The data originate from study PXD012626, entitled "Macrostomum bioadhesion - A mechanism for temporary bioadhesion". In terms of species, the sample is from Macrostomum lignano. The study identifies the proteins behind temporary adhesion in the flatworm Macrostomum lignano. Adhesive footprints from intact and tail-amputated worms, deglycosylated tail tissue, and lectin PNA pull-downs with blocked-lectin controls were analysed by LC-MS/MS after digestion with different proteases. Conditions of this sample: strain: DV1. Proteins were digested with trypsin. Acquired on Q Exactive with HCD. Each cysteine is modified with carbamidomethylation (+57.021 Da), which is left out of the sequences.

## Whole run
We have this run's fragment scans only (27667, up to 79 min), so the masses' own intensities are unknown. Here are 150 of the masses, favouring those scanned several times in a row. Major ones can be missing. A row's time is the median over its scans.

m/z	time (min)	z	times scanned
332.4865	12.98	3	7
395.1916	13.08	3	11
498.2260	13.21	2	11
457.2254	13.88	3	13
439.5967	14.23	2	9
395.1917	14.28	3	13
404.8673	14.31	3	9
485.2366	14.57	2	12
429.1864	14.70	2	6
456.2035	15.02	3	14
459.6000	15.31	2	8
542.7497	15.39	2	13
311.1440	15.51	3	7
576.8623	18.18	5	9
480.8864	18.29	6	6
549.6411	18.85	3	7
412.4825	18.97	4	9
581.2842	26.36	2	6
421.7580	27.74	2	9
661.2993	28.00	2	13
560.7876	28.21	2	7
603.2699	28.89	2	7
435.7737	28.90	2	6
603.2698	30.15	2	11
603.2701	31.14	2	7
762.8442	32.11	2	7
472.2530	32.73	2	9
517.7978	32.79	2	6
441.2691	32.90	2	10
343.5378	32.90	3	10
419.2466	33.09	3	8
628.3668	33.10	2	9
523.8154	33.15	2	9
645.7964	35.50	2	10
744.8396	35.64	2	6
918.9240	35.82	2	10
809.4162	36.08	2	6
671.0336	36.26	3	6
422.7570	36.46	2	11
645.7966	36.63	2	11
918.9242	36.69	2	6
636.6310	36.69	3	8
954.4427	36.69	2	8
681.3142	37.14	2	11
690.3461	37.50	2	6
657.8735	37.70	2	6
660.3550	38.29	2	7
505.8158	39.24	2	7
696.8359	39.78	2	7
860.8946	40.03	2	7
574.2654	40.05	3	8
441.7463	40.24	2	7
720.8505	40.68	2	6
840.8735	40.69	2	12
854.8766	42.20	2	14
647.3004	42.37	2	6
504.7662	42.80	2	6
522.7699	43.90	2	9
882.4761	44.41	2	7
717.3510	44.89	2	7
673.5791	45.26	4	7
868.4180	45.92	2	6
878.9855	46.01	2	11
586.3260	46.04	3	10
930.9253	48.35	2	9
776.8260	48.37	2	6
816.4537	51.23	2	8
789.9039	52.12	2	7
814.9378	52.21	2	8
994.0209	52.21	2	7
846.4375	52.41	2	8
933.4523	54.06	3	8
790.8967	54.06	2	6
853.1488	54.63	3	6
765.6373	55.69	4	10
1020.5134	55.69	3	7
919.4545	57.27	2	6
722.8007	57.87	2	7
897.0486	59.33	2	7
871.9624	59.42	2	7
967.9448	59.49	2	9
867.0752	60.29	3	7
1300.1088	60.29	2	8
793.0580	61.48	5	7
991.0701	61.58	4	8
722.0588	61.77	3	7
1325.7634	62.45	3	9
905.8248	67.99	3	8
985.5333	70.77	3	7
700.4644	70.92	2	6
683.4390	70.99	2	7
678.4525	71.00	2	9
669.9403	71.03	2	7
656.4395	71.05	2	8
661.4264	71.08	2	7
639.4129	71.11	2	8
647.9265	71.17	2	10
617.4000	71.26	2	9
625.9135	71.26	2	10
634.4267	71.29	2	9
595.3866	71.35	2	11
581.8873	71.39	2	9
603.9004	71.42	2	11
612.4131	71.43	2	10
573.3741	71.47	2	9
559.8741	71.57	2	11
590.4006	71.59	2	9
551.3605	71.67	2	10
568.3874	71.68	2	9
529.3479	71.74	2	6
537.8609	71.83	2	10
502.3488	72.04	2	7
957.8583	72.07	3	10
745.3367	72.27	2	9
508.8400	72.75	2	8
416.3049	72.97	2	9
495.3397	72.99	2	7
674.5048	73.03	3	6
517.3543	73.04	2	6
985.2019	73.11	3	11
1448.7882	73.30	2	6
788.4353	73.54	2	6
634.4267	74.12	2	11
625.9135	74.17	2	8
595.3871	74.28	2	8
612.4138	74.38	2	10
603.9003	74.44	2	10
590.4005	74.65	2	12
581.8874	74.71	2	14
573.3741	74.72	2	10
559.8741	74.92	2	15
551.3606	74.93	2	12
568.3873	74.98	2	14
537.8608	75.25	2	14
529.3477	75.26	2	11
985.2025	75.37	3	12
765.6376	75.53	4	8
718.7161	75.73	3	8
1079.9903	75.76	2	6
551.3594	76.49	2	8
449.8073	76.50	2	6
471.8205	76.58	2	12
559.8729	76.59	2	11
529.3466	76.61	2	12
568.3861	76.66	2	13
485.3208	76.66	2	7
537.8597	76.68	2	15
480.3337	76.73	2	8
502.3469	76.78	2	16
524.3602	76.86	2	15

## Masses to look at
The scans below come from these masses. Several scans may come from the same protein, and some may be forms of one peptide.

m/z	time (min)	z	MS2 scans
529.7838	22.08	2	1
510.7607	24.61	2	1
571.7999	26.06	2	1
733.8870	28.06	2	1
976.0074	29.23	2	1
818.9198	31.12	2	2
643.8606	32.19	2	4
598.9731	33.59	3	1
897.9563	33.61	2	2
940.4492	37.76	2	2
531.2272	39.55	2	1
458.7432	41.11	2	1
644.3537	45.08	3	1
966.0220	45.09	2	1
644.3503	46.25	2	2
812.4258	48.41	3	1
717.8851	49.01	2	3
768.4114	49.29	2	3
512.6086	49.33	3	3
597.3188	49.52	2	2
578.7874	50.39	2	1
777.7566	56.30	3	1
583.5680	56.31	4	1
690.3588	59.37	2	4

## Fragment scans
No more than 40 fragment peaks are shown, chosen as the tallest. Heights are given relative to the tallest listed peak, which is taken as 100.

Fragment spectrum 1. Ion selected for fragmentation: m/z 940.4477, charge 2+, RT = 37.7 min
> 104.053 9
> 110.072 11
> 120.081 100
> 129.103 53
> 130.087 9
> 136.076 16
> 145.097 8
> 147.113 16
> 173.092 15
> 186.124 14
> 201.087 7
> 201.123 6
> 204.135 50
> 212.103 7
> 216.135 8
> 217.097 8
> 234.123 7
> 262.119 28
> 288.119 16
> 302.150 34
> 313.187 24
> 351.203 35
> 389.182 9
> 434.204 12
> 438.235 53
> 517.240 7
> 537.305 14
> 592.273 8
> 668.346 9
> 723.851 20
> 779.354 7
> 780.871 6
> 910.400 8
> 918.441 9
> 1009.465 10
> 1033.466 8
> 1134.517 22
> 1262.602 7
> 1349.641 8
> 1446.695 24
Leading candidate: ATFNPSKTDSYMVSFGK [99%]
Source protein: ADP/ATP translocase (BOX15_Mlig015634g1, A0A267FYQ0)
Peak annotations:
m/z 104.053: imm. M
m/z 120.081: imm. F
m/z 129.103: y1-H2O
m/z 130.087: y1-NH3
m/z 136.076: imm. Y
m/z 145.097: a2
m/z 147.113: y1
m/z 173.092: b2
m/z 186.124: y2-H2O
m/z 204.135: y2
m/z 212.103: int NP
m/z 216.135: int SK
m/z 234.123: int FN-CO
m/z 262.119: int FN
m/z 302.150: b3-H2O
m/z 313.187: int PSK
m/z 351.203: y3
m/z 434.204: b4
m/z 438.235: y4
m/z 517.240: y9 2+
m/z 537.305: y5
m/z 668.346: y6
m/z 723.851: y13 2+
m/z 780.871: y14 2+
m/z 918.441: y8
m/z 1033.466: y9
m/z 1134.517: y10
m/z 1262.602: y11
m/z 1349.641: y12
m/z 1446.695: y13

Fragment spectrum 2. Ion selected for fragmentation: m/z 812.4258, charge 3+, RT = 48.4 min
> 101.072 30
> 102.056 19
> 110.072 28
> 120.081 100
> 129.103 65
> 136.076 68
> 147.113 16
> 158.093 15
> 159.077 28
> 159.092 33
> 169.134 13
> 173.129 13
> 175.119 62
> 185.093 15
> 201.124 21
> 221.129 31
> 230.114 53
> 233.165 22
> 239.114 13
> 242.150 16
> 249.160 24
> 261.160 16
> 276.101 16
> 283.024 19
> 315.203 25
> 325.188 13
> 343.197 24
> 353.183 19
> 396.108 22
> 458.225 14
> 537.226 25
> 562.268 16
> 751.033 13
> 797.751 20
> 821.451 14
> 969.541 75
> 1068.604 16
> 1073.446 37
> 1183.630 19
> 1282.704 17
Leading candidate: TFRNEGLLPFWRGNLANCIR via the M+1 peak [60%]
Source protein: ADP/ATP translocase (BOX15_Mlig015634g1, A0A267FYQ0), if the peptide is right
Peak annotations:
m/z 102.056: imm. E
m/z 120.081: imm. F
m/z 158.093: y1-NH3
m/z 159.092: imm. W
m/z 175.119: y1
m/z 221.129: a2
m/z 562.268: y4

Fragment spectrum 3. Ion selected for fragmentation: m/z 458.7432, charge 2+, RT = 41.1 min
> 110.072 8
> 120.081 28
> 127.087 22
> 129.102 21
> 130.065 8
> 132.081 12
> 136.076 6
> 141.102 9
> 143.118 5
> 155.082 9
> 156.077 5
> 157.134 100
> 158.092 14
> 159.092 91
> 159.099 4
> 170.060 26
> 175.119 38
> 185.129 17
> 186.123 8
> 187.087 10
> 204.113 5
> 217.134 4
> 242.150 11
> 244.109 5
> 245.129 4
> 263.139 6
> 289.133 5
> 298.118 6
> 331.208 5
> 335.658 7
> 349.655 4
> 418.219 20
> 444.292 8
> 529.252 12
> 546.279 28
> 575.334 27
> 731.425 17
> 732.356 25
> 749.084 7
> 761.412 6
Leading candidate: ALWQGWR [70%]
Source protein: Angiotensin-converting enzyme (A0A1I8H3J4), if the peptide is right
Peak annotations:
m/z 157.134: a2
m/z 158.092: y1-NH3
m/z 159.092: imm. W
m/z 175.119: y1
m/z 185.129: b2
m/z 244.109: int GW
m/z 418.219: y3
m/z 529.252: y4-NH3
m/z 546.279: y4
m/z 732.356: y5

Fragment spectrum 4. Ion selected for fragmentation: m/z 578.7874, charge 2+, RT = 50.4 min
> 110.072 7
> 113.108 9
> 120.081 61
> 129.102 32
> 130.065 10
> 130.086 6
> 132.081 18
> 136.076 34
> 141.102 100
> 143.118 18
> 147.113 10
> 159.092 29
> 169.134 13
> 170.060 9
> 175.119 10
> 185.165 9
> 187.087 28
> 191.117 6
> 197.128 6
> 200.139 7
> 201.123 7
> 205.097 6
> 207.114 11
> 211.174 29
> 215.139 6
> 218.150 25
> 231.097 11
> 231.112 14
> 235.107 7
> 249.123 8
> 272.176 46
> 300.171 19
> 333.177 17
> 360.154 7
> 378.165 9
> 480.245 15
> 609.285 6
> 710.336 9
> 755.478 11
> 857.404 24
Leading candidate: LWFTEFDAK [98%]
Source protein: Angiotensin-converting enzyme (A0A1I8H3J4)
Peak annotations:
m/z 120.081: imm. F
m/z 129.102: y1-H2O
m/z 130.086: y1-NH3
m/z 147.113: y1
m/z 159.092: imm. W
m/z 200.139: y2-H2O
m/z 201.123: y2-NH3
m/z 218.150: y2
m/z 272.176: a2
m/z 300.171: b2
m/z 333.177: y3
m/z 360.154: int FTE-H2O
m/z 378.165: int FTE
m/z 480.245: y4
m/z 609.285: y5
m/z 710.336: y6
m/z 857.404: y7

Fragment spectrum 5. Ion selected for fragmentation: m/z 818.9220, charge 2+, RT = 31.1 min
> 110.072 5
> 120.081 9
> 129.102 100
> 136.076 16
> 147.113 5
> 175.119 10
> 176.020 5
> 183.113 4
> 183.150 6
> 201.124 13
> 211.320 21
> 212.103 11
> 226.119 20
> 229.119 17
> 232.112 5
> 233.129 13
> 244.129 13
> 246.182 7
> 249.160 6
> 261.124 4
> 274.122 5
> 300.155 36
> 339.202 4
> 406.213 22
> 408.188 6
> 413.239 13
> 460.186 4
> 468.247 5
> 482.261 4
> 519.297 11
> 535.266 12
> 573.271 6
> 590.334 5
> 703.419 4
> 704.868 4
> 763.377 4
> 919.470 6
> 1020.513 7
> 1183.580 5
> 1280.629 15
Leading candidate: LDKPYTGVIDCTVR [99%]
Source protein: ADP/ATP translocase (BOX15_Mlig015634g1, A0A267FYQ0)
Peak annotations:
m/z 136.076: imm. Y
m/z 175.119: y1
m/z 201.124: a2
m/z 229.119: b2
m/z 339.202: b3-H2O
m/z 535.266: y4
m/z 704.868: y12 2+
m/z 763.377: y6
m/z 919.470: y8
m/z 1020.513: y9
m/z 1183.580: y10
m/z 1280.629: y11

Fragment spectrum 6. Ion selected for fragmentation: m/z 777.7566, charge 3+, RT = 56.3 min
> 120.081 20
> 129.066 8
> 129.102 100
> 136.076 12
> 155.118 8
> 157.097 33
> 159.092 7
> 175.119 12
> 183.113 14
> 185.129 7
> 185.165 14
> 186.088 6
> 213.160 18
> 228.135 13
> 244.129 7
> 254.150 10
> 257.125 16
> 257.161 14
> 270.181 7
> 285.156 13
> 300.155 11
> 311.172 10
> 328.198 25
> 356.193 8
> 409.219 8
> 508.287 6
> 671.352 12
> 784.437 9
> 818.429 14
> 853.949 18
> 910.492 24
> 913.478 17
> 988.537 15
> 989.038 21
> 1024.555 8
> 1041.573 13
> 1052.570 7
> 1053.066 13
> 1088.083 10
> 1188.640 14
Leading candidate: GVAGAGVLAGFDKFKEIYVSFR [99%]
Source protein: ADP/ATP translocase (BOX15_Mlig015634g1, A0A267FYQ0)
Peak annotations:
m/z 120.081: imm. F
m/z 129.066: int AG
m/z 129.102: a2
m/z 136.076: imm. Y
m/z 157.097: b2
m/z 175.119: y1
m/z 185.129: int LA
m/z 185.165: int VL-CO
m/z 186.088: int GAG
m/z 213.160: int VL
m/z 228.135: b3
m/z 244.129: int DK
m/z 257.125: int AGAG
m/z 257.161: a4
m/z 270.181: int GVL
m/z 285.156: b4
m/z 328.198: a5
m/z 356.193: b5
m/z 409.219: y3
m/z 508.287: y4
m/z 671.352: y5
m/z 784.437: y6
m/z 818.429: y13 2+
m/z 853.949: y14 2+
m/z 910.492: y15 2+
m/z 913.478: y7
m/z 988.537: y17 2+
m/z 989.038: y17 2+ isotope
m/z 1024.555: y8-NH3
m/z 1041.573: y8
m/z 1052.570: y19 2+
m/z 1053.066: y19 2+ isotope
m/z 1088.083: y20 2+
m/z 1188.640: y9

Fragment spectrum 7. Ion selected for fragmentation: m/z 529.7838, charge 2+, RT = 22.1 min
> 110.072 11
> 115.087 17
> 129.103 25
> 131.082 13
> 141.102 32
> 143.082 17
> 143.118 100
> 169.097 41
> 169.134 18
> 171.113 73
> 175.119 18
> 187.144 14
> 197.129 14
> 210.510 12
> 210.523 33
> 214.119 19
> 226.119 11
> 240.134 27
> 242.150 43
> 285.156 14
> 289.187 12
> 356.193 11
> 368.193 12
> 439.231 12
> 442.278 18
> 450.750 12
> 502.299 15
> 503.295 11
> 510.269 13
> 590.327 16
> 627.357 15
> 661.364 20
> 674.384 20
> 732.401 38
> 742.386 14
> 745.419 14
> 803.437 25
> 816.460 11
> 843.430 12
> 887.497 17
Leading candidate: SAPAAASSLAGR [99%]
Source protein: WD_REPEATS_REGION domain-containing protein (A0A1I8IBM6)
Peak annotations:
m/z 131.082: a2
m/z 175.119: y1
m/z 450.750: y10 2+
m/z 503.295: y5
m/z 590.327: y6
m/z 661.364: y7
m/z 732.401: y8
m/z 803.437: y9
Probable co-eluting peptide: AVAAATAAAAAAK (2+, m/z 529.30): b2 171.113, b3 242.150, y3 289.187, y6 502.299, y8 674.384, y9 745.419, y10 816.460, y11 887.497

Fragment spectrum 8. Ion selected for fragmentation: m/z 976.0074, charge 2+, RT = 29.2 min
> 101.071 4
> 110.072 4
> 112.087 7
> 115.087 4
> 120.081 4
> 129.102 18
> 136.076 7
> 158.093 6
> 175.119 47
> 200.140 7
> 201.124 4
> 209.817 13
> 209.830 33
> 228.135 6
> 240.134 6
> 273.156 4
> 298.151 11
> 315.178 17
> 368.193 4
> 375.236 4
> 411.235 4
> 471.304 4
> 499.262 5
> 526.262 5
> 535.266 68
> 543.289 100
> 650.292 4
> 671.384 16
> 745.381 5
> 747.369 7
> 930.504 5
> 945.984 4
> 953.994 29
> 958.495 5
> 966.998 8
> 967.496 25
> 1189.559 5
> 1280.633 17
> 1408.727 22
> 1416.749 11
Compared with scan 5, this peptide measures about 314.17 Da heavier. The peaks in common include that scan's y1, y4 and y11. Moved by the same mass: that scan's b2 to 543.289 (b5 here).
Leading candidate: TGRLDKPYTGVIDCTVR [90%]
Source protein: ADP/ATP translocase (BOX15_Mlig015634g1, A0A267FYQ0)
Peak annotations:
m/z 112.087: imm. R-NH3
m/z 136.076: imm. Y
m/z 158.093: y1-NH3
m/z 175.119: y1
m/z 201.124: int TV
m/z 298.151: b3-NH3
m/z 315.178: b3
m/z 375.236: y3
m/z 411.235: b4-NH3
m/z 526.262: b5-NH3
m/z 535.266: y4
m/z 543.289: b5
m/z 650.292: y5
m/z 671.384: b6
m/z 966.998: precursor-H2O 2+
m/z 967.496: precursor-NH3 2+
m/z 1280.633: y11
m/z 1408.727: y12
m/z 1416.749: b13

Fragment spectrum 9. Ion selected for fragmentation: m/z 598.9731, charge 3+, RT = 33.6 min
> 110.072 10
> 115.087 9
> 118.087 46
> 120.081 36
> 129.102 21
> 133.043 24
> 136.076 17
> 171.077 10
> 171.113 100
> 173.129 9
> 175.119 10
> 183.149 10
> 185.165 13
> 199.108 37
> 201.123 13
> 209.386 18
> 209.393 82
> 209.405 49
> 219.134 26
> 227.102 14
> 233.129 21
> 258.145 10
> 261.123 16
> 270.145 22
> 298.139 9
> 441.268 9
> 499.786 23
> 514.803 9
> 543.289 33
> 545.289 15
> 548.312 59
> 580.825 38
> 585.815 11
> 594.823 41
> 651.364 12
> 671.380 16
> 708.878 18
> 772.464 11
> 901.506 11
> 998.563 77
Compared with scan 8, the neutral mass is about 156.10 Da lighter. Recurring here: scan 8's b5 and b6. Moved by the same mass: that scan's y3 to 219.134 (y2 here).
Leading candidate: TGRLDKPYTGVIDCTV [99%]
Source protein: ADP/ATP translocase (BOX15_Mlig015634g1, A0A267FYQ0)
Peak annotations:
m/z 118.087: y1
m/z 133.043: imm. C(cam)
m/z 136.076: imm. Y
m/z 201.123: y2-H2O
m/z 219.134: y2
m/z 258.145: int TGV
m/z 543.289: b5
m/z 545.289: b10 2+
m/z 585.815: b11-H2O 2+
m/z 594.823: b11 2+
m/z 651.364: b12 2+
m/z 671.380: b6
m/z 708.878: b13 2+

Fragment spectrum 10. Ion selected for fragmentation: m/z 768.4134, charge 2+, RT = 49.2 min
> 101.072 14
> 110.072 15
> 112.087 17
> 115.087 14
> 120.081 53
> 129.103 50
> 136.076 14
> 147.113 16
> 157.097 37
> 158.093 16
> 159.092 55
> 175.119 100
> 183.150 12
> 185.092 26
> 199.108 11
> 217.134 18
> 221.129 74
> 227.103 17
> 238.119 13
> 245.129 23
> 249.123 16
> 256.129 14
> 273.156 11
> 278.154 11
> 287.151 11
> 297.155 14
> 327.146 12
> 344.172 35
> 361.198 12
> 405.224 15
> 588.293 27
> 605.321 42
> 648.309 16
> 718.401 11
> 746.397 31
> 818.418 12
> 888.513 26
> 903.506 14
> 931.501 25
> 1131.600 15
Leading candidate: TFRNEGLLPFWR [90%]
Source protein: ADP/ATP translocase (BOX15_Mlig015634g1, A0A267FYQ0)
Peak annotations:
m/z 112.087: imm. R-NH3
m/z 120.081: imm. F
m/z 158.093: y1-NH3
m/z 159.092: imm. W
m/z 175.119: y1
m/z 217.134: int PF-CO
m/z 221.129: a2
m/z 245.129: int PF
m/z 249.123: b2
m/z 344.172: y2-NH3
m/z 361.198: y2
m/z 405.224: b3
m/z 588.293: y4-NH3
m/z 605.321: y4
m/z 648.309: b5
m/z 718.401: y5
m/z 818.418: b7
m/z 888.513: y7
m/z 903.506: a8
m/z 931.501: b8
m/z 1131.600: y9

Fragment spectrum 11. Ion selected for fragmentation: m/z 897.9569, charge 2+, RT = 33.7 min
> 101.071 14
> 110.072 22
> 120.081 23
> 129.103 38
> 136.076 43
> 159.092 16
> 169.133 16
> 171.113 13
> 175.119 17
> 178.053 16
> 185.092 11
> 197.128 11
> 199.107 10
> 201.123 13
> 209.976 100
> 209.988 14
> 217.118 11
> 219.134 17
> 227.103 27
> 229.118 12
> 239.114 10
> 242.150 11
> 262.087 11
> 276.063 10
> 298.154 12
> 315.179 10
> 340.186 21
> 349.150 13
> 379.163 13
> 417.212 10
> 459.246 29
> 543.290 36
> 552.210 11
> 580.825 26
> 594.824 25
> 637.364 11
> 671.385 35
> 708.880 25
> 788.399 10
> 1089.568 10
The same neutral mass as scan 9, at another charge and at about the same time. The peaks in common include scan 9's b5, b6, b11 2+, b13 2+ and y2.
Leading candidate: TGRLDKPYTGVIDCTV [90%]
Source protein: ADP/ATP translocase (BOX15_Mlig015634g1, A0A267FYQ0)
Peak annotations:
m/z 136.076: imm. Y
m/z 201.123: y2-H2O
m/z 219.134: y2
m/z 298.154: b3-NH3
m/z 315.179: b3
m/z 379.163: y3
m/z 543.290: b5
m/z 594.824: b11 2+
m/z 671.385: b6
m/z 708.880: b13 2+
m/z 1089.568: b10

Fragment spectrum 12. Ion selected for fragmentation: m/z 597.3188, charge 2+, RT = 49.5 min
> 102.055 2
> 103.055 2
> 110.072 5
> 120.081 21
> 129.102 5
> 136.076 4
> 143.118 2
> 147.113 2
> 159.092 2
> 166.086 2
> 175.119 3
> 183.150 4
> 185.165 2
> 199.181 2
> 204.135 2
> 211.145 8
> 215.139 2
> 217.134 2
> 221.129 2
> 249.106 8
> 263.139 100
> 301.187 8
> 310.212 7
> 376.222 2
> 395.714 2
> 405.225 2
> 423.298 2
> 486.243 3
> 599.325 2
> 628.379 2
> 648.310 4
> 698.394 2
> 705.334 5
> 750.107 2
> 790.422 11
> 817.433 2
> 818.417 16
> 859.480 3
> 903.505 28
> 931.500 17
Against scan 10, the neutral mass is about 342.19 Da lighter. The peaks in common include scan 10's b3, b5, b7 and b8. Shifted by that mass: that scan's y4 to 263.139 (y2 here), y5 to 376.222 (y3 here).
Leading candidate: TFRNEGLLPF [99%]
Source protein: ADP/ATP translocase (BOX15_Mlig015634g1, A0A267FYQ0)
Peak annotations:
m/z 102.055: imm. E
m/z 120.081: imm. F
m/z 166.086: y1
m/z 183.150: int LP-CO
m/z 211.145: int LP
m/z 221.129: a2
m/z 263.139: y2
m/z 376.222: y3
m/z 405.225: b3
m/z 648.310: b5
m/z 705.334: b6
m/z 790.422: a7
m/z 818.417: b7
m/z 903.505: a8
m/z 931.500: b8

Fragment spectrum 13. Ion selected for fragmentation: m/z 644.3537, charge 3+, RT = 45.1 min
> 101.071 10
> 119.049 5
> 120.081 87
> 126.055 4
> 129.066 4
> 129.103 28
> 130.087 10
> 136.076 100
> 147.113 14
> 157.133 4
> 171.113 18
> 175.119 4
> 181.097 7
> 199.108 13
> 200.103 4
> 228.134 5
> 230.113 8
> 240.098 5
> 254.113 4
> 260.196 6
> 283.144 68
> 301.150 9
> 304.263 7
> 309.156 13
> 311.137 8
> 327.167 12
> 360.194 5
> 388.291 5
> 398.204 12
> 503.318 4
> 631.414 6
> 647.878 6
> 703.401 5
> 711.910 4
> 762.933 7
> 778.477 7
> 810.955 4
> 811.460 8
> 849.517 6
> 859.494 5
Leading candidate: YFPTQALNFAFKDKIK [99%]
Source protein: ADP/ATP translocase (BOX15_Mlig015634g1, A0A267FYQ0)
Peak annotations:
m/z 101.071: imm. Q
m/z 120.081: imm. F
m/z 129.103: y1-H2O
m/z 130.087: y1-NH3
m/z 136.076: imm. Y
m/z 147.113: y1
m/z 171.113: int PT-CO
m/z 181.097: int PT-H2O
m/z 199.108: int PT
m/z 200.103: int QA
m/z 228.134: int LN
m/z 230.113: int TQ
m/z 260.196: y2
m/z 283.144: a2
m/z 301.150: int TQA
m/z 309.156: int PTQ-H2O
m/z 311.137: b2
m/z 327.167: int PTQ
m/z 388.291: y3
m/z 398.204: int PTQA
m/z 503.318: y4
m/z 631.414: y5
m/z 647.878: y11 2+
m/z 703.401: y12-NH3 2+
m/z 711.910: y12 2+
m/z 778.477: y6
m/z 810.955: y14 2+
m/z 811.460: y14 2+ isotope
m/z 849.517: y7

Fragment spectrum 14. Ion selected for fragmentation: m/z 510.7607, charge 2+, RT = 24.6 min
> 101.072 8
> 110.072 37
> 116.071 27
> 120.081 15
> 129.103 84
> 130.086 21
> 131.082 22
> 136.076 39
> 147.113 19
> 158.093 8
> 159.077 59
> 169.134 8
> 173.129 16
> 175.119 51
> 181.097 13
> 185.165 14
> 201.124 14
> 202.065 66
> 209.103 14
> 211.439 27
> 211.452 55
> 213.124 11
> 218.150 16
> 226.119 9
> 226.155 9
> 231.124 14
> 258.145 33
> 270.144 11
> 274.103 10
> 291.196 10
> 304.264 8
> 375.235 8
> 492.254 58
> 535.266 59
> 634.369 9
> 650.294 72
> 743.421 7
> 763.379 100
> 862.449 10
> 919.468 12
Relative to scan 5, this peptide measures about 616.32 Da lighter. Recurring here: that scan's y1, y4, y6 and y8.
Leading candidate: TGVIDCTVR [99%]
Source protein: ADP/ATP translocase (BOX15_Mlig015634g1, A0A267FYQ0)
Peak annotations:
m/z 131.082: a2
m/z 158.093: y1-NH3
m/z 159.077: b2
m/z 175.119: y1
m/z 258.145: b3
m/z 375.235: y3
m/z 535.266: y4
m/z 650.294: y5
m/z 763.379: y6
m/z 862.449: y7
m/z 919.468: y8

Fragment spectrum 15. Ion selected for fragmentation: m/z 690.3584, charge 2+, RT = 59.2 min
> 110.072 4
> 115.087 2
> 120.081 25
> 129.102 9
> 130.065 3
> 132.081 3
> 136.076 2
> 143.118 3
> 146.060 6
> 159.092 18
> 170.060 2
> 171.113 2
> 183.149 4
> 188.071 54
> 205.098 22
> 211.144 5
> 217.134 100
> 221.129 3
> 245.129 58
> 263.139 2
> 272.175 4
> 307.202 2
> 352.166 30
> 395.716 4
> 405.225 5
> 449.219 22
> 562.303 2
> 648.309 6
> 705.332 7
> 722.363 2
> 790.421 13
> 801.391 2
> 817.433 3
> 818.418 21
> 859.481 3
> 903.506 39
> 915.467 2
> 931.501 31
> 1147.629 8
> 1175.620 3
Against scan 10, the neutral mass is about 156.11 Da lighter. Shared peaks include that scan's b3, b5, b7 and b8. Moved by the same mass: scan 10's y4 to 449.219 (y3 here), y5 to 562.303 (y4 here).
Leading candidate: TFRNEGLLPFW [99%]
Source protein: ADP/ATP translocase (BOX15_Mlig015634g1, A0A267FYQ0)
Peak annotations:
m/z 120.081: imm. F
m/z 159.092: imm. W
m/z 205.098: y1
m/z 221.129: a2
m/z 352.166: y2
m/z 405.225: b3
m/z 449.219: y3
m/z 562.303: y4
m/z 648.309: b5
m/z 705.332: b6
m/z 790.421: a7
m/z 801.391: b7-NH3
m/z 818.418: b7
m/z 903.506: a8
m/z 931.501: b8
m/z 1147.629: a10
m/z 1175.620: b10

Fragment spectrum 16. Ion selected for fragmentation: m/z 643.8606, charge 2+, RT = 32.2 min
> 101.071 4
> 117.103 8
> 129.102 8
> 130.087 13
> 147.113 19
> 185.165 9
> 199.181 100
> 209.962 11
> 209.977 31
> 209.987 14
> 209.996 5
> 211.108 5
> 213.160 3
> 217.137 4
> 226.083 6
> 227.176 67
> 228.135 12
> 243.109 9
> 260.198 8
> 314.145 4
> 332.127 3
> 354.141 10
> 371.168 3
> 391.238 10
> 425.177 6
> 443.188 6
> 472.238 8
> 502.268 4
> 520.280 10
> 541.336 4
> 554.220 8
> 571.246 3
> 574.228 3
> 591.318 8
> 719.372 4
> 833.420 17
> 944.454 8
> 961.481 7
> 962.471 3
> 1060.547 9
Leading candidate: LLVQNQAEMIK [99%]
Source protein: ADP/ATP translocase (BOX15_Mlig015634g1, A0A267FYQ0)
Peak annotations:
m/z 101.071: imm. Q
m/z 129.102: y1-H2O
m/z 130.087: y1-NH3
m/z 147.113: y1
m/z 185.165: int LV-CO
m/z 199.181: a2
m/z 213.160: int LV
m/z 227.176: b2
m/z 228.135: int VQ
m/z 243.109: int QN
m/z 260.198: y2
m/z 314.145: int NQA
m/z 332.127: int AEM
m/z 371.168: int QNQ
m/z 391.238: y3
m/z 443.188: int NQAE
m/z 472.238: y8-H2O 2+
m/z 502.268: y4-H2O
m/z 520.280: y4
m/z 591.318: y5
m/z 719.372: y6
m/z 833.420: y7
m/z 944.454: y8-NH3
m/z 961.481: y8
m/z 1060.547: y9

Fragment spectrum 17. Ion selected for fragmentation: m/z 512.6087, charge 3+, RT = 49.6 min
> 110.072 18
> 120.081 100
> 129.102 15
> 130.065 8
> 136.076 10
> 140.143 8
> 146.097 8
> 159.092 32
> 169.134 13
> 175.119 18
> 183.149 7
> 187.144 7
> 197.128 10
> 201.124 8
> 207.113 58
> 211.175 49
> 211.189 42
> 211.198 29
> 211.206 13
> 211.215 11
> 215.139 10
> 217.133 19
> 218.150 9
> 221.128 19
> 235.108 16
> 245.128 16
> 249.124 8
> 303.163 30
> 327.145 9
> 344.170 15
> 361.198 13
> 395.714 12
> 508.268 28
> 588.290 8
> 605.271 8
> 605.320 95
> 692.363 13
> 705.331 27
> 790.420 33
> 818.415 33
The same neutral mass as scan 10, in a different charge state and at about the same time. Recurring here: scan 10's b2, b7, y1, y2 and y4.
Leading candidate: TFRNEGLLPFWR [99%]
Source protein: ADP/ATP translocase (BOX15_Mlig015634g1, A0A267FYQ0)
Peak annotations:
m/z 120.081: imm. F
m/z 159.092: imm. W
m/z 175.119: y1
m/z 217.133: int PF-CO
m/z 221.128: a2
m/z 245.128: int PF
m/z 249.124: b2
m/z 303.163: y4 2+
m/z 344.170: y2-NH3
m/z 361.198: y2
m/z 508.268: y3
m/z 588.290: y4-NH3
m/z 605.320: y4
m/z 705.331: b6
m/z 790.420: a7
m/z 818.415: b7

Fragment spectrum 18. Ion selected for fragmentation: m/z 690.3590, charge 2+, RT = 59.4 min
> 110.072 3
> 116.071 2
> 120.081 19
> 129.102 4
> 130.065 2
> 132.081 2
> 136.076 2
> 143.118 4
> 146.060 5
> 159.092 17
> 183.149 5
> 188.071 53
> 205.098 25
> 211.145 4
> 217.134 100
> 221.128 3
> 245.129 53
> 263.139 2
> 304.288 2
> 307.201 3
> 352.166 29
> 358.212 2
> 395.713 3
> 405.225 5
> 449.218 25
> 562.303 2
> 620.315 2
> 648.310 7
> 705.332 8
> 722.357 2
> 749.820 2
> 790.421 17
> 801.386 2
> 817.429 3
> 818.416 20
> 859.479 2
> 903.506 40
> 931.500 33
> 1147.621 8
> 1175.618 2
Same precursor as scan 15 and at about the same time. Recurring here: scan 15's b6, b7, b8, b10, y1, y2, y3 and y4.
Leading candidate: TFRNEGLLPFW [99%]
Source protein: ADP/ATP translocase (BOX15_Mlig015634g1, A0A267FYQ0)
Peak annotations:
m/z 120.081: imm. F
m/z 159.092: imm. W
m/z 205.098: y1
m/z 221.128: a2
m/z 352.166: y2
m/z 358.212: int LPF
m/z 405.225: b3
m/z 449.218: y3
m/z 562.303: y4
m/z 620.315: a5
m/z 648.310: b5
m/z 705.332: b6
m/z 790.421: a7
m/z 801.386: b7-NH3
m/z 818.416: b7
m/z 903.506: a8
m/z 931.500: b8
m/z 1147.621: a10
m/z 1175.618: b10

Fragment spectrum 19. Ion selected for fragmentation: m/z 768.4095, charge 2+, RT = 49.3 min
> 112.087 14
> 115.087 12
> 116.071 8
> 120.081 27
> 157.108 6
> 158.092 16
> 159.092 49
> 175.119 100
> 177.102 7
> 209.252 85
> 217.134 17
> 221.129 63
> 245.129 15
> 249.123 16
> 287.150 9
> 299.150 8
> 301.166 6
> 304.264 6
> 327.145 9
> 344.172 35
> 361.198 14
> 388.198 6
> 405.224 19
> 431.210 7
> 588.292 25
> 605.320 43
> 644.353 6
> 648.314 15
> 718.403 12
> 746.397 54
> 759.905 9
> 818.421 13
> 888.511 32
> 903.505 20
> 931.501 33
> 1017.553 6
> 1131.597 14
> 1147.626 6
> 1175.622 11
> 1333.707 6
Same neutral mass as scan 17, in a different charge state and at about the same time. The peaks in common include scan 17's b2, b7, y1, y2 and y4.
Leading candidate: TFRNEGLLPFWR [99%]
Source protein: ADP/ATP translocase (BOX15_Mlig015634g1, A0A267FYQ0)
Peak annotations:
m/z 112.087: imm. R-NH3
m/z 120.081: imm. F
m/z 157.108: y1-H2O
m/z 158.092: y1-NH3
m/z 159.092: imm. W
m/z 175.119: y1
m/z 217.134: int PF-CO
m/z 221.129: a2
m/z 245.129: int PF
m/z 249.123: b2
m/z 344.172: y2-NH3
m/z 361.198: y2
m/z 388.198: b3-NH3
m/z 405.224: b3
m/z 431.210: int PFW
m/z 588.292: y4-NH3
m/z 605.320: y4
m/z 644.353: y10 2+
m/z 648.314: b5
m/z 718.403: y5
m/z 818.421: b7
m/z 888.511: y7
m/z 903.505: a8
m/z 931.501: b8
m/z 1017.553: y8
m/z 1131.597: y9
m/z 1147.626: a10
m/z 1175.622: b10

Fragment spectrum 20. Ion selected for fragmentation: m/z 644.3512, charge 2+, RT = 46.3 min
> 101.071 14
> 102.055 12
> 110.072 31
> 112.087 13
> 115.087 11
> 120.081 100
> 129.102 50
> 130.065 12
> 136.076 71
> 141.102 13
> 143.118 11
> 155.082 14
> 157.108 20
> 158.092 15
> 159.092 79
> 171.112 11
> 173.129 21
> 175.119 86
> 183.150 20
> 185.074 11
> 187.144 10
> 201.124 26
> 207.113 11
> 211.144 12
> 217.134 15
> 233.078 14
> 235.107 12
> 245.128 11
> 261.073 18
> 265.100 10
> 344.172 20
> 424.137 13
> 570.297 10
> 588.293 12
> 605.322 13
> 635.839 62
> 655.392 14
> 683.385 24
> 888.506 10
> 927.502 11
Relative to scan 17, this peptide measures about 248.12 Da lighter. Recurring here: scan 17's y1 and y4. Moved by the same mass: that scan's b7 to 570.297 (b5 here).
Leading candidate: RNEGLLPFWR [99%]
Source protein: ADP/ATP translocase (BOX15_Mlig015634g1, A0A267FYQ0)
Peak annotations:
m/z 102.055: imm. E
m/z 112.087: imm. R-NH3
m/z 120.081: imm. F
m/z 143.118: int GL-CO
m/z 157.108: y1-H2O
m/z 158.092: y1-NH3
m/z 159.092: imm. W
m/z 171.112: int GL
m/z 175.119: y1
m/z 183.150: int LP-CO
m/z 211.144: int LP
m/z 217.134: int PF-CO
m/z 245.128: int PF
m/z 344.172: y2-NH3
m/z 570.297: b5
m/z 588.293: y4-NH3
m/z 605.322: y4
m/z 635.839: precursor-NH3 2+
m/z 655.392: a6
m/z 683.385: b6
m/z 888.506: y7
m/z 927.502: b8

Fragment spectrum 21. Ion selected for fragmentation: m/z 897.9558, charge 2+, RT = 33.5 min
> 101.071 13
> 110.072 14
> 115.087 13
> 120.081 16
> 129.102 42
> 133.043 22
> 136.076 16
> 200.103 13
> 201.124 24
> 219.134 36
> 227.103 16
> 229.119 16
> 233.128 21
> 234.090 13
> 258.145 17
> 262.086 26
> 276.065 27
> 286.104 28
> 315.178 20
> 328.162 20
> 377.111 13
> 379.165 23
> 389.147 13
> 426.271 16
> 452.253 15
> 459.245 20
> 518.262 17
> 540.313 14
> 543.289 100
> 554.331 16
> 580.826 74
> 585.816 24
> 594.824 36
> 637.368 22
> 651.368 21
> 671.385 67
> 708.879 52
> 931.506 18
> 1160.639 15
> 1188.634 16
Same neutral mass as scan 9, in a different charge state and at about the same time. Recurring here: scan 9's b5, b6, b11 2+, b12 2+, b13 2+ and y2.
Leading candidate: TGRLDKPYTGVIDCTV [99%]
Source protein: ADP/ATP translocase (BOX15_Mlig015634g1, A0A267FYQ0)
Peak annotations:
m/z 133.043: imm. C(cam)
m/z 136.076: imm. Y
m/z 201.124: y2-H2O
m/z 219.134: y2
m/z 229.119: int LD
m/z 234.090: int CT-CO
m/z 258.145: int TGV
m/z 262.086: int CT
m/z 276.065: int DC
m/z 315.178: b3
m/z 377.111: int DCT
m/z 379.165: y3
m/z 389.147: int IDC
m/z 518.262: int PYTGV
m/z 543.289: b5
m/z 585.816: b11-H2O 2+
m/z 594.824: b11 2+
m/z 651.368: b12 2+
m/z 671.385: b6
m/z 708.879: b13 2+
m/z 931.506: b8
m/z 1160.639: a11
m/z 1188.634: b11

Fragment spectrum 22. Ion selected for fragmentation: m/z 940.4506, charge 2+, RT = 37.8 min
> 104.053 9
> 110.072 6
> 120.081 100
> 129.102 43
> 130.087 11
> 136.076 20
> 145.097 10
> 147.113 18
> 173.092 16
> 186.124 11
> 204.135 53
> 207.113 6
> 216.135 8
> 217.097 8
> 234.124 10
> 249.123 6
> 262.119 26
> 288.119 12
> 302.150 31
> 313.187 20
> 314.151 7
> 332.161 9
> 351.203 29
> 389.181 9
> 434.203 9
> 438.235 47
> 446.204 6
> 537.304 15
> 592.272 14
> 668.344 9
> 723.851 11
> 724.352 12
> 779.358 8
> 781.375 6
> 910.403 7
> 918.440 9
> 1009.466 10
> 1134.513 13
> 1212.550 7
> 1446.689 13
Same precursor as scan 1 and at about the same time. Recurring here: scan 1's y3, y4, y5, y6, y8, y10, y13 and y13 2+.
Leading candidate: ATFNPSKTDSYMVSFGK [99%]
Source protein: ADP/ATP translocase (BOX15_Mlig015634g1, A0A267FYQ0)
Peak annotations:
m/z 104.053: imm. M
m/z 120.081: imm. F
m/z 129.102: y1-H2O
m/z 130.087: y1-NH3
m/z 136.076: imm. Y
m/z 145.097: a2
m/z 147.113: y1
m/z 173.092: b2
m/z 186.124: y2-H2O
m/z 204.135: y2
m/z 216.135: int SK
m/z 234.124: int FN-CO
m/z 249.123: int TF
m/z 262.119: int FN
m/z 302.150: b3-H2O
m/z 313.187: int PSK
m/z 351.203: y3
m/z 434.203: b4
m/z 438.235: y4
m/z 446.204: int FNPS
m/z 537.304: y5
m/z 668.344: y6
m/z 723.851: y13 2+
m/z 724.352: y13 2+ isotope
m/z 918.440: y8
m/z 1134.513: y10
m/z 1212.550: b11
m/z 1446.689: y13

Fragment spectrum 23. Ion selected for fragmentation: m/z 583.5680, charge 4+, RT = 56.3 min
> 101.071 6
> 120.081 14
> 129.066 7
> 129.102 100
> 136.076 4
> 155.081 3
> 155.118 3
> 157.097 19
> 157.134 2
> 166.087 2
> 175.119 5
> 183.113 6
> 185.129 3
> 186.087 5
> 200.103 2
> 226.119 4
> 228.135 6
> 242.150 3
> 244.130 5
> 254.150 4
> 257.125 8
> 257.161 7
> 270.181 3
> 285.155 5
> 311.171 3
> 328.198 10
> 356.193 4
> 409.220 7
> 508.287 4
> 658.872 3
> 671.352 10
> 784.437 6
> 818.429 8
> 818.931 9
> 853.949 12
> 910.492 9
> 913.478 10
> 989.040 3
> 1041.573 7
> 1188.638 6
The same neutral mass as scan 6, at another charge and at about the same time. Shared peaks include scan 6's y5, y6, y7, y8, y9, y13 2+, y14 2+ and y15 2+.
Leading candidate: GVAGAGVLAGFDKFKEIYVSFR [99%]
Source protein: ADP/ATP translocase (BOX15_Mlig015634g1, A0A267FYQ0)
Peak annotations:
m/z 101.071: int AG-CO
m/z 120.081: imm. F
m/z 129.066: int AG
m/z 129.102: a2
m/z 136.076: imm. Y
m/z 157.097: b2
m/z 157.134: int LA-CO
m/z 175.119: y1
m/z 185.129: int LA
m/z 186.087: int GAG
m/z 200.103: int AGA
m/z 228.135: b3
m/z 242.150: int LAG
m/z 244.130: int DK
m/z 257.125: int AGAG
m/z 257.161: a4
m/z 270.181: int GVL
m/z 285.155: b4
m/z 328.198: a5
m/z 356.193: b5
m/z 409.220: y3
m/z 508.287: y4
m/z 658.872: y10 2+
m/z 671.352: y5
m/z 784.437: y6
m/z 818.429: y13 2+
m/z 818.931: y13 2+ isotope
m/z 853.949: y14 2+
m/z 910.492: y15 2+
m/z 913.478: y7
m/z 1041.573: y8
m/z 1188.638: y9

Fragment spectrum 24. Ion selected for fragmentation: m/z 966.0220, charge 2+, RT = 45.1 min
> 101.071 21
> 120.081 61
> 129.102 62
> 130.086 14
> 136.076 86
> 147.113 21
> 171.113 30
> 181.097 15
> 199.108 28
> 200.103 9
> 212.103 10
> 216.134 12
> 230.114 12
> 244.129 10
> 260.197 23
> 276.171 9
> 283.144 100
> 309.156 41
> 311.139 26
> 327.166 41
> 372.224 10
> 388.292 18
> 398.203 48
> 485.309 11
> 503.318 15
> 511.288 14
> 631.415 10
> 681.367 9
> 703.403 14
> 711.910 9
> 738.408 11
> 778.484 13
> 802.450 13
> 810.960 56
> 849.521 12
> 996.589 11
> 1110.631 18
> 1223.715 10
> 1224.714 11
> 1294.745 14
Same neutral mass as scan 13, at another charge and at about the same time. Shared peaks include that scan's y2, y3, y4, y5, y6, y7, y12 2+ and y14 2+.
Leading candidate: YFPTQALNFAFKDKIK [99%]
Source protein: ADP/ATP translocase (BOX15_Mlig015634g1, A0A267FYQ0)
Peak annotations:
m/z 101.071: imm. Q
m/z 120.081: imm. F
m/z 129.102: y1-H2O
m/z 130.086: y1-NH3
m/z 136.076: imm. Y
m/z 147.113: y1
m/z 171.113: int PT-CO
m/z 181.097: int PT-H2O
m/z 199.108: int PT
m/z 200.103: int QA
m/z 212.103: int TQ-H2O
m/z 216.134: int KD-CO
m/z 230.114: int TQ
m/z 244.129: int KD
m/z 260.197: y2
m/z 276.171: int FK
m/z 283.144: a2
m/z 309.156: int PTQ-H2O
m/z 311.139: b2
m/z 327.166: int PTQ
m/z 372.224: int KDK
m/z 388.292: y3
m/z 398.203: int PTQA
m/z 485.309: y4-H2O
m/z 503.318: y4
m/z 511.288: int PTQAL
m/z 631.415: y5
m/z 711.910: y12 2+
m/z 778.484: y6
m/z 802.450: y14-NH3 2+
m/z 810.960: y14 2+
m/z 849.521: y7
m/z 996.589: y8
m/z 1110.631: y9
m/z 1223.715: y10
m/z 1224.714: y10 isotope
m/z 1294.745: y11

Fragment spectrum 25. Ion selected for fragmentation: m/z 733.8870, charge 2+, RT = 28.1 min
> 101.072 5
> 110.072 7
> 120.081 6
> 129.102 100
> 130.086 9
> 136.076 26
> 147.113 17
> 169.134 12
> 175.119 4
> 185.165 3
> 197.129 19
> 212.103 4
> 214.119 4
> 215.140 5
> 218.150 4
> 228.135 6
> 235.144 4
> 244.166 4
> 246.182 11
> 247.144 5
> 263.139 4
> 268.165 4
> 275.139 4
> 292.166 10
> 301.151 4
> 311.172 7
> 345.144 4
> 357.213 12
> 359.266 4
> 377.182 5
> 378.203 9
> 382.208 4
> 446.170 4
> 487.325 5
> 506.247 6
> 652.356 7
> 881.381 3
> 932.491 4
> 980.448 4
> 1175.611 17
Leading candidate: YKGSVDCAVQIVK [99%]
Source protein: ADP/ATP translocase (BOX15_Mlig015634g1, A0A267FYQ0)
Peak annotations:
m/z 101.072: imm. Q
m/z 129.102: y1-H2O
m/z 130.086: y1-NH3
m/z 136.076: imm. Y
m/z 147.113: y1
m/z 246.182: y2
m/z 275.139: b2-NH3
m/z 292.166: b2
m/z 359.266: y3
m/z 446.170: int VDCA
m/z 487.325: y4
m/z 652.356: y12 2+
m/z 881.381: b8
m/z 932.491: y8
m/z 980.448: b9
m/z 1175.611: y11

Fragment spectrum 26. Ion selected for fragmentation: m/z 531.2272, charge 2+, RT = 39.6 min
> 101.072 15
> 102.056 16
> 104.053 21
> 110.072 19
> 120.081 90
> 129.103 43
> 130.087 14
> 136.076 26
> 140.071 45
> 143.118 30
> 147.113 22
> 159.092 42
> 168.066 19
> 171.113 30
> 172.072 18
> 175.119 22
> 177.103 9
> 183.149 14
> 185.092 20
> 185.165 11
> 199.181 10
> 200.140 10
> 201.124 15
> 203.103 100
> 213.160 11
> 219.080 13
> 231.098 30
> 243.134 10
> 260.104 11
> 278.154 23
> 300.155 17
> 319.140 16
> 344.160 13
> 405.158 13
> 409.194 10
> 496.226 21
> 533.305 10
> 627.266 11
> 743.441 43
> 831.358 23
Leading candidate: TEGFMSMMK [99%]
Source protein: ADP/ATP translocase (BOX15_Mlig015634g1, A0A267FYQ0)
Peak annotations:
m/z 102.056: imm. E
m/z 104.053: imm. M
m/z 120.081: imm. F
m/z 129.103: y1-H2O
m/z 130.087: y1-NH3
m/z 147.113: y1
m/z 203.103: a2
m/z 231.098: b2
m/z 278.154: y2
m/z 409.194: y3
m/z 496.226: y4
m/z 627.266: y5
m/z 831.358: y7

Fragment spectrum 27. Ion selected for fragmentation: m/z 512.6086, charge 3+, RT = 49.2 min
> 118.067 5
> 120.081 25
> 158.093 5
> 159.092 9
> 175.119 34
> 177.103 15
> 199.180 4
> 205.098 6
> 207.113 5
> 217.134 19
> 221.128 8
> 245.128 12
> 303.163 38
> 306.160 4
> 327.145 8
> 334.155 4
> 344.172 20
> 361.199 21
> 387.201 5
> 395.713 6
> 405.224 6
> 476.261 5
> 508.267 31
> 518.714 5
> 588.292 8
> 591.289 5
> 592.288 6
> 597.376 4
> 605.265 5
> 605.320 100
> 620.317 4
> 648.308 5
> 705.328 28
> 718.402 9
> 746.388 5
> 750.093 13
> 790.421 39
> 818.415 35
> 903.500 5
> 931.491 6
Same precursor as scan 17 and at about the same time. Shared peaks include scan 17's b6, b7, y1, y2, y3, y4 and y4 2+.
Leading candidate: TFRNEGLLPFWR [99%]
Source protein: ADP/ATP translocase (BOX15_Mlig015634g1, A0A267FYQ0)
Peak annotations:
m/z 120.081: imm. F
m/z 158.093: y1-NH3
m/z 159.092: imm. W
m/z 175.119: y1
m/z 217.134: int PF-CO
m/z 221.128: a2
m/z 245.128: int PF
m/z 303.163: y4 2+
m/z 306.160: int FW-CO
m/z 334.155: int FW
m/z 344.172: y2-NH3
m/z 361.199: y2
m/z 405.224: b3
m/z 508.267: y3
m/z 588.292: y4-NH3
m/z 605.320: y4
m/z 620.317: a5
m/z 648.308: b5
m/z 705.328: b6
m/z 718.402: y5
m/z 790.421: a7
m/z 818.415: b7
m/z 903.500: a8
m/z 931.491: b8

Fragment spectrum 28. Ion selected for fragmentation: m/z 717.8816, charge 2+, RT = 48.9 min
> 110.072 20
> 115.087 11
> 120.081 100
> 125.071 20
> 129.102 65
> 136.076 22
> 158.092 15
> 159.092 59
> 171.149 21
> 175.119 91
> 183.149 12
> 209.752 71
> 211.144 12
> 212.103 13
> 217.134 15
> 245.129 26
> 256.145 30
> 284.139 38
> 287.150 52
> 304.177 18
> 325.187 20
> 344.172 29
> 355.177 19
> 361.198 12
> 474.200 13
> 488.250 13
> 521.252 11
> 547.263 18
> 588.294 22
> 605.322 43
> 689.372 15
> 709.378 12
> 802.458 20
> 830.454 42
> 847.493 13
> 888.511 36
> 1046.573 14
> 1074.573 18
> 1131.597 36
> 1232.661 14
Relative to scan 27, the neutral mass is about 101.06 Da lighter. Shared peaks include that scan's y1, y2 and y4. Shifted by that mass: that scan's b3 to 304.177 (b2 here), b5 to 547.263 (b4 here), b8 to 830.454 (b7 here).
Leading candidate: FRNEGLLPFWR [90%]
Source protein: ADP/ATP translocase (BOX15_Mlig015634g1, A0A267FYQ0)
Peak annotations:
m/z 120.081: imm. F
m/z 158.092: y1-NH3
m/z 159.092: imm. W
m/z 175.119: y1
m/z 183.149: int LP-CO
m/z 211.144: int LP
m/z 217.134: int PF-CO
m/z 245.129: int PF
m/z 287.150: b2-NH3
m/z 304.177: b2
m/z 344.172: y2-NH3
m/z 361.198: y2
m/z 547.263: b4
m/z 588.294: y4-NH3
m/z 605.322: y4
m/z 709.378: precursor-NH3 2+
m/z 802.458: a7
m/z 830.454: b7
m/z 888.511: y7
m/z 1046.573: a9
m/z 1074.573: b9
m/z 1131.597: y9

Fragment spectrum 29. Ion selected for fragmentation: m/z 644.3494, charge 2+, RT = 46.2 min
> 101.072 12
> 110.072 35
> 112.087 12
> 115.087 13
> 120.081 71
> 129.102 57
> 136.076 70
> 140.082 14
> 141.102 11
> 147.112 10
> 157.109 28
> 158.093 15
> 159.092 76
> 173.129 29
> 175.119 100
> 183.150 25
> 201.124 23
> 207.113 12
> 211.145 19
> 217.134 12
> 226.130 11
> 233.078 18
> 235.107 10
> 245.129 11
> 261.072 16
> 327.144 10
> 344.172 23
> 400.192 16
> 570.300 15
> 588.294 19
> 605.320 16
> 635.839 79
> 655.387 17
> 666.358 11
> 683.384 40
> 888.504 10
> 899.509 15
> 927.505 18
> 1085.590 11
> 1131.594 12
The same precursor as scan 20 and at about the same time. Recurring here: that scan's b5, b6, b8, y1, y4 and y7.
Leading candidate: RNEGLLPFWR [99%]
Source protein: ADP/ATP translocase (BOX15_Mlig015634g1, A0A267FYQ0)
Peak annotations:
m/z 112.087: imm. R-NH3
m/z 120.081: imm. F
m/z 157.109: y1-H2O
m/z 158.093: y1-NH3
m/z 159.092: imm. W
m/z 175.119: y1
m/z 183.150: int LP-CO
m/z 211.145: int LP
m/z 217.134: int PF-CO
m/z 245.129: int PF
m/z 344.172: y2-NH3
m/z 400.192: b3
m/z 570.300: b5
m/z 588.294: y4-NH3
m/z 605.320: y4
m/z 635.839: precursor-NH3 2+
m/z 655.387: a6
m/z 666.358: b6-NH3
m/z 683.384: b6
m/z 888.504: y7
m/z 899.509: a8
m/z 927.505: b8
m/z 1131.594: y9

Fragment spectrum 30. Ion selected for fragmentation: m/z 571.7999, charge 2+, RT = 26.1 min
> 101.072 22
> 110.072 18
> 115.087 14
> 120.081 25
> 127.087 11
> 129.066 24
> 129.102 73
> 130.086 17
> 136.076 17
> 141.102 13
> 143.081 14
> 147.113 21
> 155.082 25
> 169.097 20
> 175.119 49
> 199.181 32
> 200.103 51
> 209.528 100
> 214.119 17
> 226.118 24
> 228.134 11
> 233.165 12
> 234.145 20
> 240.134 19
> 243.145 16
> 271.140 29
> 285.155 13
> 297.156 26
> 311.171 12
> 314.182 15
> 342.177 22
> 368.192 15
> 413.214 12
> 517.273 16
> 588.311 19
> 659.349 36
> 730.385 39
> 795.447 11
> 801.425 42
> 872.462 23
Leading candidate: GAAAAAAAAAAAER [99%]
Source protein: WD_REPEATS_REGION domain-containing protein (A0A1I8IBM6)
Peak annotations:
m/z 101.072: a2
m/z 129.066: b2
m/z 175.119: y1
m/z 200.103: b3
m/z 214.119: int AAA
m/z 243.145: a4
m/z 271.140: b4
m/z 285.155: int AAAA
m/z 314.182: a5
m/z 342.177: b5
m/z 413.214: b6
m/z 517.273: y5
m/z 588.311: y6
m/z 659.349: y7
m/z 730.385: y8
m/z 801.425: y9
m/z 872.462: y10

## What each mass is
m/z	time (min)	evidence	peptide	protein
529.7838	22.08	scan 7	SAPAAASSLAGR	WD_REPEATS_REGION domain-containing protein (A0A1I8IBM6)
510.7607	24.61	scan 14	TGVIDCTVR	ADP/ATP translocase (A0A267FYQ0)
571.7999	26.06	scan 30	GAAAAAAAAAAAER	WD_REPEATS_REGION domain-containing protein (A0A1I8IBM6)
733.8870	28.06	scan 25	YKGSVDCAVQIVK	ADP/ATP translocase (A0A267FYQ0)
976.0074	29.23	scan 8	TGRLDKPYTGVIDCTVR	ADP/ATP translocase (A0A267FYQ0)
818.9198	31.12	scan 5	LDKPYTGVIDCTVR	ADP/ATP translocase (A0A267FYQ0)
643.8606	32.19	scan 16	LLVQNQAEMIK	ADP/ATP translocase (A0A267FYQ0)
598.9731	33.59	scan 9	TGRLDKPYTGVIDCTV	ADP/ATP translocase (A0A267FYQ0)
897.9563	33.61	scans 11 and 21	TGRLDKPYTGVIDCTV	ADP/ATP translocase (A0A267FYQ0)
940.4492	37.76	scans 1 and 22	ATFNPSKTDSYMVSFGK	ADP/ATP translocase (A0A267FYQ0)
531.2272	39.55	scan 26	TEGFMSMMK	ADP/ATP translocase (A0A267FYQ0)
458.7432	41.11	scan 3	ALWQGWR (uncertain)	Angiotensin-converting enzyme (A0A1I8H3J4), if the peptide is right
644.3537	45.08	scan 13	YFPTQALNFAFKDKIK	ADP/ATP translocase (A0A267FYQ0)
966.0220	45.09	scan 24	YFPTQALNFAFKDKIK	ADP/ATP translocase (A0A267FYQ0)
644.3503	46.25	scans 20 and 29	RNEGLLPFWR	ADP/ATP translocase (A0A267FYQ0)
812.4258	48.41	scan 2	TFRNEGLLPFWRGNLANCIR via the M+1 peak (uncertain)	ADP/ATP translocase (A0A267FYQ0), if the peptide is right
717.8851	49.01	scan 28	FRNEGLLPFWR	ADP/ATP translocase (A0A267FYQ0)
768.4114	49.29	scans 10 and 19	TFRNEGLLPFWR	ADP/ATP translocase (A0A267FYQ0)
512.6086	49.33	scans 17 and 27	TFRNEGLLPFWR	ADP/ATP translocase (A0A267FYQ0)
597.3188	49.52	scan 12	TFRNEGLLPF	ADP/ATP translocase (A0A267FYQ0)
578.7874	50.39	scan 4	LWFTEFDAK	Angiotensin-converting enzyme (A0A1I8H3J4)
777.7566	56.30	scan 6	GVAGAGVLAGFDKFKEIYVSFR	ADP/ATP translocase (A0A267FYQ0)
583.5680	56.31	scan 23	GVAGAGVLAGFDKFKEIYVSFR	ADP/ATP translocase (A0A267FYQ0)
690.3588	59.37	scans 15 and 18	TFRNEGLLPFW	ADP/ATP translocase (A0A267FYQ0)

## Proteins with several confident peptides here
- Scans 1, 5, 6, 8, 9, 10, 11, 12, 13, 14, 15, 16, 17, 18, 19, 20, 21, 22, 23, 24, 25, 26, 27, 28 and 29: 15 peptides of ADP/ATP translocase (BOX15_Mlig015634g1, A0A267FYQ0). These scans cover residues 39-78, 87-119, 254-275 and 284-305 of its 312 residues. Scan 2 may belong here too.
- Scans 7 and 30: 2 peptides of WD_REPEATS_REGION domain-containing protein (A0A1I8IBM6). These scans cover residues 1237-1248 and 1726-1739 of its 2361 residues.